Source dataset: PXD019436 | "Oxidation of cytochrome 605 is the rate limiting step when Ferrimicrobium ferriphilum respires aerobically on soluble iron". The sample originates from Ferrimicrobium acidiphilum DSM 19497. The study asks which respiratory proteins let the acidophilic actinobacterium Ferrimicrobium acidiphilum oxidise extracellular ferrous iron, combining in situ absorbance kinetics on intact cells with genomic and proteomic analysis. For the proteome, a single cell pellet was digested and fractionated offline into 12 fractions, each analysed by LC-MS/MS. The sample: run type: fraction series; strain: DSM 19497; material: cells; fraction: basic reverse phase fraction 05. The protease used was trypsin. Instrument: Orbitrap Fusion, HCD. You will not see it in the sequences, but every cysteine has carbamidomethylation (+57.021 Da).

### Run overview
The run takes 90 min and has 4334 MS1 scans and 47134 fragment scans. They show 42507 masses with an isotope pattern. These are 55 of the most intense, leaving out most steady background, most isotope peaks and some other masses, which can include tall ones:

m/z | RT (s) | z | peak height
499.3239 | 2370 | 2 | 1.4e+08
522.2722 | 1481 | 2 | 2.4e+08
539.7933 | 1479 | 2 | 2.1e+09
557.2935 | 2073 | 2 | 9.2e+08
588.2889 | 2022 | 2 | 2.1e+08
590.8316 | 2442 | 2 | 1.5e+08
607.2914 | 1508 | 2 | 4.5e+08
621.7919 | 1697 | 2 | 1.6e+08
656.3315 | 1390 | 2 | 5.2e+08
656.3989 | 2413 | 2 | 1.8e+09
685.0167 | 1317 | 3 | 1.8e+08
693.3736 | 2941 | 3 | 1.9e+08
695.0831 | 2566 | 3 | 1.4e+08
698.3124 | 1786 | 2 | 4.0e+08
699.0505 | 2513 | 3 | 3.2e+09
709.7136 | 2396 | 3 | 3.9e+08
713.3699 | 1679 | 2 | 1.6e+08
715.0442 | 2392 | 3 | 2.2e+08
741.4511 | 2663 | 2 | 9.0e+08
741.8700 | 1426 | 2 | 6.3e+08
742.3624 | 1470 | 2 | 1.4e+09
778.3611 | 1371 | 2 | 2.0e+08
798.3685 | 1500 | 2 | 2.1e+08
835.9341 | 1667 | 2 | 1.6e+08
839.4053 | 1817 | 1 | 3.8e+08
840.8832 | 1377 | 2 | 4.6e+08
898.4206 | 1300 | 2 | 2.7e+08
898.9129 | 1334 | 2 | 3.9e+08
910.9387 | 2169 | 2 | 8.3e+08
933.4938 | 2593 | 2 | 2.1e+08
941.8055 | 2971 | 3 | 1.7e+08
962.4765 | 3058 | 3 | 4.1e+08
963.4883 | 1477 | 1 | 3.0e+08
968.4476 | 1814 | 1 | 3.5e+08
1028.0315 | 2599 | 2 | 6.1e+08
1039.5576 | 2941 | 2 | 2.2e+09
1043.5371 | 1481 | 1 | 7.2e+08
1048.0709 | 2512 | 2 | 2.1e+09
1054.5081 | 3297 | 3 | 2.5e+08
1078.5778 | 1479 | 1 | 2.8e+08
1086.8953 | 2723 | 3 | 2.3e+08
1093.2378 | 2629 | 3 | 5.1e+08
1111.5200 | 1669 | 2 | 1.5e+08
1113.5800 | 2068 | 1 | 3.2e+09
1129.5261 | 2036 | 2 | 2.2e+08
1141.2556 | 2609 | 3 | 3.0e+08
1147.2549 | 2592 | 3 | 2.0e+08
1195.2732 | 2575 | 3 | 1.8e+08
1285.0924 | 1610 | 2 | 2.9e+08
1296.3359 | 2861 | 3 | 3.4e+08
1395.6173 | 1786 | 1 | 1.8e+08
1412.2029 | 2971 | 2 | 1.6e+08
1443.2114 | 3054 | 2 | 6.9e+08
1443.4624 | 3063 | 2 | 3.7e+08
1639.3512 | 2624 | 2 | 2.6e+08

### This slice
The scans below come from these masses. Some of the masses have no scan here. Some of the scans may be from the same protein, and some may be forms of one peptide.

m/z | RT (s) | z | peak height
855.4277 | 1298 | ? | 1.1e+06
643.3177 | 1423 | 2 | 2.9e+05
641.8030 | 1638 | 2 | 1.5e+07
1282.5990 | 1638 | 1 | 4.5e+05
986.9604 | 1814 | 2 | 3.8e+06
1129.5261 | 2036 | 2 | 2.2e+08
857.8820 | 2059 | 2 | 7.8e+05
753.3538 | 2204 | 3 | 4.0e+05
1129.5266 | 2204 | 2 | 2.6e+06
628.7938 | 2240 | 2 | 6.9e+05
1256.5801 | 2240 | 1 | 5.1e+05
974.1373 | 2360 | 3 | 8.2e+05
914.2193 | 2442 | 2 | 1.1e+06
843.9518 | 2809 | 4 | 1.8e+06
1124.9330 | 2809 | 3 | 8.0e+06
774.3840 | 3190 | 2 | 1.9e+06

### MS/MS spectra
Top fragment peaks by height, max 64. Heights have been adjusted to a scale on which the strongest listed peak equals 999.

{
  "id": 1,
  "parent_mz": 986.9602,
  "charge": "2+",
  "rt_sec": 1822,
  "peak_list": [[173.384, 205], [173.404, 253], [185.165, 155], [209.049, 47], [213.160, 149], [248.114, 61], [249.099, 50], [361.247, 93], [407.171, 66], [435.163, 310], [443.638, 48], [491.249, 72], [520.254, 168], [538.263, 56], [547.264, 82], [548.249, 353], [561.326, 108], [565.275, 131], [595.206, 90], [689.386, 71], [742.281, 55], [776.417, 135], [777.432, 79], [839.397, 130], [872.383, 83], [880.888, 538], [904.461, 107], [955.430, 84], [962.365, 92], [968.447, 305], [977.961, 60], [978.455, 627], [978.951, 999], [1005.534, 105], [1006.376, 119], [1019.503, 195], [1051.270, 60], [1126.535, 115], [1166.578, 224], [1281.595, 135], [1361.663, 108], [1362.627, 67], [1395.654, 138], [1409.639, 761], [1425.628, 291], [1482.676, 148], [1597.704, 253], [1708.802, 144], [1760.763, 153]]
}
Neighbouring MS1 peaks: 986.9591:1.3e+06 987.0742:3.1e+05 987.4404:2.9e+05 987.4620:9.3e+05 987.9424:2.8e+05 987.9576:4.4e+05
Peptide: IVYDSNDFDQSQAETLK, near certain
Annotated peaks: 185.165 a2; 213.160 b2; 361.247 y3; 491.249 b4; 561.326 y5; 689.386 y6; 776.417 y7; 872.383 y15-NH3^2; 880.888 y15^2; 977.961 prec-H2O^2; 978.455 prec-NH3^2; 978.951 prec-NH3^2 iso1; 1019.503 y9; 1166.578 y10; 1281.595 y11; 1395.654 y12; 1482.676 y13; 1597.704 y14; 1760.763 y15

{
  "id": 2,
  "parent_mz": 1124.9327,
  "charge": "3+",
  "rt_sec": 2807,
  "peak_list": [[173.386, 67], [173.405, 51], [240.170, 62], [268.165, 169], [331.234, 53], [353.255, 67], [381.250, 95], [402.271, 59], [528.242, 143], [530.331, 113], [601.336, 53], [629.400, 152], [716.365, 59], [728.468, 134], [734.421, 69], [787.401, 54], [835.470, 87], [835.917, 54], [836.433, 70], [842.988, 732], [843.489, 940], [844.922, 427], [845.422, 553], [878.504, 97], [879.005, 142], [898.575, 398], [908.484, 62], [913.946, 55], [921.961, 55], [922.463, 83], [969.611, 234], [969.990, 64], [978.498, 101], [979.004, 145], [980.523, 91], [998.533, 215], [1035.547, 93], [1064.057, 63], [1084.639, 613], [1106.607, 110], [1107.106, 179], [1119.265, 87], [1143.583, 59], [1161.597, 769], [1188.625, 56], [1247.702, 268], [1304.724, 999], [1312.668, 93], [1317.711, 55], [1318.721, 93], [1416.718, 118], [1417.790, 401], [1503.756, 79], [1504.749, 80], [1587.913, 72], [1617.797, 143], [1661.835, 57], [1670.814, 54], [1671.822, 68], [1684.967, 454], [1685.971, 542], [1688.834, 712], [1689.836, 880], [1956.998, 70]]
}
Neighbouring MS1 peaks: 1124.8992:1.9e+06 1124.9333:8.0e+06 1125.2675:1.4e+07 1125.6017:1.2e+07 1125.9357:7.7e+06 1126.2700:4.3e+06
Peptide: ALLADIHTYYPSASNAPGLLGYN[Deamidated]AGLVVQAALK, near certain
Annotated peaks: 268.165 int PGL; 331.234 y3; 381.250 int PGLL; 402.271 y4; 528.242 int PSASNA; 530.331 y5; 601.336 int PGLLGY; 629.400 y6; 728.468 y7; 734.421 b7; 835.470 b8; 835.917 b16-H2O^2; 842.988 y17^2; 843.489 y17^2 iso1; 844.922 b16^2; 845.422 b16^2 iso1; 878.504 y18^2; 879.005 y18^2 iso1; 898.575 y9; 921.961 b18^2; 922.463 b18^2 iso1; 969.611 y10; 969.990 b19-NH3^2; 978.498 b19^2; 979.004 b19^2 iso1; 980.523 b9-H2O; 998.533 b9; 1084.639 y11; 1106.607 y23^2; 1107.106 y23^2 iso1; 1119.265 prec-NH3^3; 1143.583 b10-H2O; 1161.597 b10; 1247.702 y12; 1304.724 y13; 1416.718 b13; 1503.756 b14; 1504.749 b14 iso1; 1587.913 y16; 1617.797 b15; 1670.814 b16-H2O; 1671.822 b16-H2O iso1; 1684.967 y17; 1685.971 y17 iso1; 1688.834 b16; 1689.836 b16 iso1

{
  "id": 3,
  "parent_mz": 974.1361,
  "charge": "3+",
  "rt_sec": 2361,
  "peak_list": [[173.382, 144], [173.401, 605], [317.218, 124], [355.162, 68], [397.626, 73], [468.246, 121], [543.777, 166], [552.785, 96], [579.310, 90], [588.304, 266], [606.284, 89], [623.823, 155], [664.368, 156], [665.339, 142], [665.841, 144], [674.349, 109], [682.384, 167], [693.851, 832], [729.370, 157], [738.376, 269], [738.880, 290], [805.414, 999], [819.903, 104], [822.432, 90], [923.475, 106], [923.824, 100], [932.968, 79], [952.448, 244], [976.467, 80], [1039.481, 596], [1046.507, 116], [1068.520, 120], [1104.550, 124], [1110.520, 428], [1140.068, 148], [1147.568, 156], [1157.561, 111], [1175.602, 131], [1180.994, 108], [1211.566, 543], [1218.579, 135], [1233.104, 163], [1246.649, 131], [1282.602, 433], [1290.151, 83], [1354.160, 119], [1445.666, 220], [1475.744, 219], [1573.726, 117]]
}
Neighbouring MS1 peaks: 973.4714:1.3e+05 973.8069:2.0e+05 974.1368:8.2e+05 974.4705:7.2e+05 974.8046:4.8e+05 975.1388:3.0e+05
Peptide: APADITIGTTYAATGAYATASM[Oxidation]PEFDGLK, very likely; else PAADITIGTTYAATGAYATASM[Oxidation]PEFDGLK, long shot
Annotated peaks (best match): 317.218 y3; 355.162 b4; 468.246 b5; 579.310 y5; 606.284 y11^2; 664.368 b7-H2O; 682.384 b7; 805.414 y7; 822.432 b9-H2O; 923.475 b10-H2O; 952.448 y8; 1039.481 y9; 1104.550 b11; 1110.520 y10; 1147.568 y11-CH4SO; 1175.602 b12; 1211.566 y11; 1218.579 y24-NH3^2; 1246.649 b13; 1282.602 y12; 1445.666 y13; 1475.744 b16; 1573.726 y15

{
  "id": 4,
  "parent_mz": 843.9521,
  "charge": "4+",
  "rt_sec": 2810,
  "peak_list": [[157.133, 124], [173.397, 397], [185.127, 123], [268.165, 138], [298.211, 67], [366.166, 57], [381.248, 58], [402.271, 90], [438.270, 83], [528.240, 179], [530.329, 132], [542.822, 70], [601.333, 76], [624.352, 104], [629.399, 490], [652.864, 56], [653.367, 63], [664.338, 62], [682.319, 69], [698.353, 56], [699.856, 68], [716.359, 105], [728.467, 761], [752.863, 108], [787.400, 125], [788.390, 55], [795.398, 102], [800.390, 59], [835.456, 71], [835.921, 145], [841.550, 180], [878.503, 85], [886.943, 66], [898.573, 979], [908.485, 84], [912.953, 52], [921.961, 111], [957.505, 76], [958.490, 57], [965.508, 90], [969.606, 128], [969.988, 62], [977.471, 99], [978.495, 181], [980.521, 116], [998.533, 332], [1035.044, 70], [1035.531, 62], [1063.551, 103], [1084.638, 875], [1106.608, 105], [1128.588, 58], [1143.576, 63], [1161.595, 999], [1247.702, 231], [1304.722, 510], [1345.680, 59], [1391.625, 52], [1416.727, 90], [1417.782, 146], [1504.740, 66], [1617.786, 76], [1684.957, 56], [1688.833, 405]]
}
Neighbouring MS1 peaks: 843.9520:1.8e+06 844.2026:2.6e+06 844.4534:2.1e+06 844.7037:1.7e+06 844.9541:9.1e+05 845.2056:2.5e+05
Same neutral mass as scan 2, in a different charge state and at about the same time. Shared peaks include scan 2's y9, y10, y11, y12, y13, y17, y18^2 and y23^2.
Peptide: ALLADIHTYYPSASNAPGLLGYN[Deamidated]AGLVVQAALK, near certain
Annotated peaks: 157.133 a2; 185.127 b2; 268.165 int PGL; 298.211 b3; 381.248 int PGLL; 402.271 y4; 438.270 int PGLLG; 528.240 int PSASNA; 530.329 y5; 542.822 y11^2; 601.333 int PGLLGY; 624.352 y12^2; 629.399 y6; 652.864 y13^2; 653.367 y13^2 iso1; 664.338 b12-H2O^2; 699.856 b13-H2O^2; 728.467 y7; 800.390 b15-H2O^2; 835.921 b16-H2O^2; 841.550 y8; 878.503 y18^2; 898.573 y9; 912.953 b18-H2O^2; 921.961 b18^2; 969.606 y10; 969.988 b19-NH3^2; 978.495 b19^2; 980.521 b9-H2O; 998.533 b9; 1035.044 b20^2; 1063.551 b21^2; 1084.638 y11; 1106.608 y23^2; 1143.576 b10-H2O; 1161.595 b10; 1247.702 y12; 1304.722 y13; 1345.680 b12; 1416.727 b13; 1617.786 b15; 1684.957 y17; 1688.833 b16

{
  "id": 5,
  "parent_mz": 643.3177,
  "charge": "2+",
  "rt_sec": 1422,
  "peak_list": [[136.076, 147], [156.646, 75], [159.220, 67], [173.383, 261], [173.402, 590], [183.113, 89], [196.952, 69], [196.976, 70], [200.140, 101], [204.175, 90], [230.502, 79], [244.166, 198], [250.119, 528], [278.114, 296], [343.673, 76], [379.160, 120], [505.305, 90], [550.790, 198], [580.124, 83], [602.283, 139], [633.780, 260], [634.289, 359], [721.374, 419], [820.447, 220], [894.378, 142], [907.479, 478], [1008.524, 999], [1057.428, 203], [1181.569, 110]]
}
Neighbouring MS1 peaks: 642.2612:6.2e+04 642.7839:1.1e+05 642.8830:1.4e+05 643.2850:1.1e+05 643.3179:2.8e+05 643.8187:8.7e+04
Peptide: NYTSVSEGLTSK, very likely
Annotated peaks: 136.076 immonium Y; 250.119 a2; 278.114 b2; 379.160 b3; 505.305 y5; 634.289 b6-H2O; 721.374 y7; 820.447 y8; 907.479 y9; 1008.524 y10

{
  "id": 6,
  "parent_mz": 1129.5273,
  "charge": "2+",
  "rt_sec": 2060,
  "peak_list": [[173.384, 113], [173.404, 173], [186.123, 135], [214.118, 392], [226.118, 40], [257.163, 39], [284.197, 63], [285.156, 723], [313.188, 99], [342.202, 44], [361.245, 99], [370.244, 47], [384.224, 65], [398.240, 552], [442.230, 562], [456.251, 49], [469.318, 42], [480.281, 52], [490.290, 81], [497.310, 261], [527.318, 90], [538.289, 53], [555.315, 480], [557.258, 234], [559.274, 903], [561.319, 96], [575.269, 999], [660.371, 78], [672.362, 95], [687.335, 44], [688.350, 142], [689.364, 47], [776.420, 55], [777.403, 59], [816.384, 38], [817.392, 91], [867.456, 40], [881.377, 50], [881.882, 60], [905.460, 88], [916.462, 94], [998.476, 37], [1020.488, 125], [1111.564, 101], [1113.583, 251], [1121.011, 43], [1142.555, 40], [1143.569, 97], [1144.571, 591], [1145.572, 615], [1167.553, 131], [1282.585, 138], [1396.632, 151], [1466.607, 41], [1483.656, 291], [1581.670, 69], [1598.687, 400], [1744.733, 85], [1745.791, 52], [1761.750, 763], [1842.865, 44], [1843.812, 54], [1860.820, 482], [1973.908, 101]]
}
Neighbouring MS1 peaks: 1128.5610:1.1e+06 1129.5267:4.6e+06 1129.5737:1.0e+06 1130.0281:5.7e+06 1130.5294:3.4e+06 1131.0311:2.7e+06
Compared with scan 1, the neutral mass is about 285.13 Da heavier. The peaks in common include that scan's y3, y5 and y7.
Peptide: NVAIVYDSNDFDQ[Deamidated]SQAETLK, toss-up; else NVAIVYDSNDFDQSQ[Deamidated]AETLK, toss-up
Annotated peaks (best match): 186.123 a2; 214.118 b2; 257.163 a3; 284.197 int VAI; 285.156 b3; 361.245 y3; 370.244 a4; 398.240 b4; 469.318 a5; 480.281 b5-NH3; 490.290 y4; 497.310 b5; 561.319 y5; 575.269 y10-H2O^2; 660.371 b6; 672.362 y6-NH3; 776.420 y7; 881.377 y15^2; 881.882 y15^2 iso1; 905.460 y8; 1020.488 y9; 1121.011 prec-NH3^2; 1167.553 y10; 1282.585 y11; 1396.632 y12; 1483.656 y13; 1581.670 y14-NH3; 1598.687 y14; 1744.733 y15-NH3; 1761.750 y15; 1843.812 y16-NH3; 1860.820 y16; 1973.908 y17

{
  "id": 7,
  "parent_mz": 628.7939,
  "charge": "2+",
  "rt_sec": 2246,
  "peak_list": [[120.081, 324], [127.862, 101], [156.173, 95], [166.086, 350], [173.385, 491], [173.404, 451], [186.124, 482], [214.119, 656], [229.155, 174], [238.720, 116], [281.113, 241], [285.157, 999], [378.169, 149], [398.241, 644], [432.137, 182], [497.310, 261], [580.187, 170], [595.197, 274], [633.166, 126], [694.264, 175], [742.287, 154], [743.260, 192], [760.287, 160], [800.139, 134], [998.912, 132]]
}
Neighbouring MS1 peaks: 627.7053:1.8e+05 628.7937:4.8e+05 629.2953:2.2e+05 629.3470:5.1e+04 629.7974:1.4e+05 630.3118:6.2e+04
Peptide: NVAIVYDSNDF, near certain
Annotated peaks: 120.081 immonium F; 166.086 y1; 186.124 a2; 214.119 b2; 281.113 y2; 285.157 b3; 378.169 int VYD; 398.241 b4; 432.137 int DSND; 497.310 b5; 580.187 y5-NH3; 743.260 y6-NH3; 760.287 y6

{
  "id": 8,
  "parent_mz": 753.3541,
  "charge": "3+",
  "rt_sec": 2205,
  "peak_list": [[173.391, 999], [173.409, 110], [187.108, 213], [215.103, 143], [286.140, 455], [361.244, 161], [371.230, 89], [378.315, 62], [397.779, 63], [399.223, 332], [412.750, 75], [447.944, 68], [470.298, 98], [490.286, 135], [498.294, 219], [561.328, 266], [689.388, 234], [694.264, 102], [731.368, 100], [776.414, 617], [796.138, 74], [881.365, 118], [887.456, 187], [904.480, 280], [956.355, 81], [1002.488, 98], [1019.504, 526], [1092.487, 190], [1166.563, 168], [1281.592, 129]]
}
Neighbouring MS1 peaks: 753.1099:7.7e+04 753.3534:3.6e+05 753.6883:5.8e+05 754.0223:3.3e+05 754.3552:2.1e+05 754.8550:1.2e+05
Compared with scan 1, the neutral mass is about 285.13 Da heavier. Recurring here: scan 1's y3, y5, y6, y7, y9, y10 and y11. Moved by the same mass: scan 1's b2 to 498.294 (b5 here).
Peptide: N[Deamidated]VAIVYDSNDFDQSQAETLK, near certain
Annotated peaks: 187.108 a2; 215.103 b2; 286.140 b3; 361.244 y3; 371.230 a4; 399.223 b4; 470.298 a5; 490.286 y4; 498.294 b5; 561.328 y5; 689.388 y6; 776.414 y7; 887.456 y8-NH3; 904.480 y8; 1002.488 y9-NH3; 1019.504 y9; 1092.487 b10; 1166.563 y10; 1281.592 y11

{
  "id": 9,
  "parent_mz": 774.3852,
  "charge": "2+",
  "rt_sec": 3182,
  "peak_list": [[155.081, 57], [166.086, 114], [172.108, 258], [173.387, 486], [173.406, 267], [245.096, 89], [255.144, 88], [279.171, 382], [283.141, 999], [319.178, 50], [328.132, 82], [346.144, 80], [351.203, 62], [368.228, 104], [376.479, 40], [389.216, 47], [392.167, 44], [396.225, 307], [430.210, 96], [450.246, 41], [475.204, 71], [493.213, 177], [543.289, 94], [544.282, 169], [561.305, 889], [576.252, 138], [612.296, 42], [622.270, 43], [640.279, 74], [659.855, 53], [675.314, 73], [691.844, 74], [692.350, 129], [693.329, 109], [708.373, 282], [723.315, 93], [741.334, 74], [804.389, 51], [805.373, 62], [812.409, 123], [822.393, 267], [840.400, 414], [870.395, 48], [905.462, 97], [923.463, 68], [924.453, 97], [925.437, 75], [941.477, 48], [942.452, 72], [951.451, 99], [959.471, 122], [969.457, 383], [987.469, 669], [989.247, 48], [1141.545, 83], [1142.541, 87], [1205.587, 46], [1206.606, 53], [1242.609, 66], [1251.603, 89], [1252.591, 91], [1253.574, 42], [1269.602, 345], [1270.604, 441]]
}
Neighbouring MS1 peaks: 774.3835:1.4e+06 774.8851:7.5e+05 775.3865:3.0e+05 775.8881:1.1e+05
Peptide: FPM[Oxidation]TFTVFPGQLF, very likely
Annotated peaks: 155.081 int PG; 166.086 y1; 245.096 int PM[Oxidation]; 279.171 y2; 283.141 int PGQ; 328.132 int PM[Oxidation]T-H2O; 346.144 int PM[Oxidation]T; 392.167 b3; 396.225 int PGQL; 430.210 int FPGQ; 475.204 b4-H2O; 493.213 b4; 544.282 y5-NH3; 561.305 y5; 622.270 b5-H2O; 640.279 b5; 693.329 int PM[Oxidation]TFTV; 708.373 y6; 723.315 b6-H2O; 741.334 b6; 812.409 a7; 822.393 b7-H2O; 840.400 b7; 923.463 b8-CH4SO; 959.471 a8; 969.457 b8-H2O; 987.469 b8; 1141.545 b10; 1142.541 b10 iso1; 1251.603 b11-H2O; 1252.591 b11-NH3; 1269.602 b11; 1270.604 b11 iso1

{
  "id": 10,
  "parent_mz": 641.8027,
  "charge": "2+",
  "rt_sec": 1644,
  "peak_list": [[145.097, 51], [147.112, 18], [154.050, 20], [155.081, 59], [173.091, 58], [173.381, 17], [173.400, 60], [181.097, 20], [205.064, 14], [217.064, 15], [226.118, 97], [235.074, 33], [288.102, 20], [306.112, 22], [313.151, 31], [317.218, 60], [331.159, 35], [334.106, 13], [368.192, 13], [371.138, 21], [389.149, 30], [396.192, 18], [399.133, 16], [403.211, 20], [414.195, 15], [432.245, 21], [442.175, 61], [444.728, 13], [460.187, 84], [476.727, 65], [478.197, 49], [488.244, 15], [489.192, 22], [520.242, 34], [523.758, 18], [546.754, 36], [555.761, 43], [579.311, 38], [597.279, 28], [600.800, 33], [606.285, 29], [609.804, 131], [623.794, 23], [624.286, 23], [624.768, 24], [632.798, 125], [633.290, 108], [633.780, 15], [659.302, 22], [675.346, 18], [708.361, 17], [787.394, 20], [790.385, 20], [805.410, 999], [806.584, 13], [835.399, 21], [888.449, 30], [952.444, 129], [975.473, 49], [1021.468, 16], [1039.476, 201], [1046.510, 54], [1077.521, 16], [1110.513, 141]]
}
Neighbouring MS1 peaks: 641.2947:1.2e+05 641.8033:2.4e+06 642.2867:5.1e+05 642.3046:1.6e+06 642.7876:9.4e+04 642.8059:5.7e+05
Relative to scan 3, the neutral mass is about 1637.80 Da lighter. Shared peaks include that scan's y3, y5, y7, y8, y9, y10 and y11^2.
Peptide: ATASM[Oxidation]PEFDGLK, near certain
Annotated peaks: 145.097 a2; 147.112 y1; 155.081 b2-H2O; 173.091 b2; 217.064 int SM[Oxidation]-H2O; 226.118 b3-H2O; 235.074 int SM[Oxidation]; 288.102 int ASM[Oxidation]-H2O; 306.112 int ASM[Oxidation]; 313.151 b4-H2O; 317.218 y3; 331.159 b4; 403.211 y7^2; 414.195 b5-CH4SO; 432.245 y4; 444.728 y8-CH4SO^2; 460.187 b5-H2O; 476.727 y8^2; 478.197 b5; 488.244 y9-CH4SO^2; 520.242 y9^2; 523.758 y10-CH4SO^2; 546.754 y10-H2O^2; 555.761 y10^2; 579.311 y5; 597.279 y11-H2O^2; 606.285 y11^2; 609.804 prec-CH4SO^2; 632.798 prec-H2O^2; 633.290 prec-NH3^2; 659.302 int PEFDGL; 708.361 y6; 787.394 y7-H2O; 805.410 y7; 888.449 y8-CH4SO; 952.444 y8; 975.473 y9-CH4SO; 1021.468 y9-H2O; 1039.476 y9; 1046.510 y10-CH4SO; 1110.513 y10

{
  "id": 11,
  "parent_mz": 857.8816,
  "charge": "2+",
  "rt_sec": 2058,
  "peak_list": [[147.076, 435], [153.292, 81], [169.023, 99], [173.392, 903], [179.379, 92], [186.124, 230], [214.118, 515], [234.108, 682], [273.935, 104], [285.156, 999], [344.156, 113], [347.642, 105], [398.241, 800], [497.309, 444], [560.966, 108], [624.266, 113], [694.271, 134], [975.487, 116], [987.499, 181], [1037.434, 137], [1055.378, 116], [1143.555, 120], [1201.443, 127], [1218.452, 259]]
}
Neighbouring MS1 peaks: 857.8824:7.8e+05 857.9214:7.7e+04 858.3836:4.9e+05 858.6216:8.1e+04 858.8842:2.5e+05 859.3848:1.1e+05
Compared with scan 7, this peptide measures about 458.18 Da heavier. Recurring here: that scan's b2, b3, b4 and b5. Moved by the same mass: scan 7's y1 to 624.266 (y5 here), y6 to 1218.452 (y10 here).
Peptide: NVAIVYDSNDFDQSQ, near certain
Annotated peaks: 147.076 y1; 186.124 a2; 214.118 b2; 234.108 y2; 285.156 b3; 344.156 y3-H2O; 398.241 b4; 497.309 b5; 624.266 y5; 1218.452 y10

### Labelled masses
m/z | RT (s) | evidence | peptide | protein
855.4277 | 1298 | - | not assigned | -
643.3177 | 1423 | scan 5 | NYTSVSEGLTSK | livK
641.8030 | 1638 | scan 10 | ATASM[Oxidation]PEFDGLK | livK
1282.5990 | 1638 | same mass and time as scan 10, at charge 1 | ATASM[Oxidation]PEFDGLK | livK
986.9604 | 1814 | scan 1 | IVYDSNDFDQSQAETLK | livK
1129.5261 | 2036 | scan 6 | NVAIVYDSNDFDQ[Deamidated]SQAETLK (site uncertain) | livK
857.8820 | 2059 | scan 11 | NVAIVYDSNDFDQSQ | livK
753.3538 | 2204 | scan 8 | N[Deamidated]VAIVYDSNDFDQSQAETLK | livK
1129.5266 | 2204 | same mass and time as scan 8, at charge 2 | N[Deamidated]VAIVYDSNDFDQSQAETLK | livK
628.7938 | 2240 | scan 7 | NVAIVYDSNDF | livK
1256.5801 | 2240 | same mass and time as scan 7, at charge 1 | NVAIVYDSNDF | livK
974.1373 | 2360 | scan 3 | APADITIGTTYAATGAYATASM[Oxidation]PEFDGLK | livK
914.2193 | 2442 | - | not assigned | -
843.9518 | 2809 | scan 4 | ALLADIHTYYPSASNAPGLLGYN[Deamidated]AGLVVQAALK | livK
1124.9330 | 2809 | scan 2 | ALLADIHTYYPSASNAPGLLGYN[Deamidated]AGLVVQAALK | livK
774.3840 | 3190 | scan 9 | FPM[Oxidation]TFTVFPGQLF | livK

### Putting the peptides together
- Scans 1, 2, 3, 4, 5, 6, 7, 8, 9, 10 and 11: 9 peptides of Leucine-specific-binding protein (livK, A0A0D8FQH3). These scans cover residues 39-67, 187-206, 267-279 and 304-348 of its 421 residues.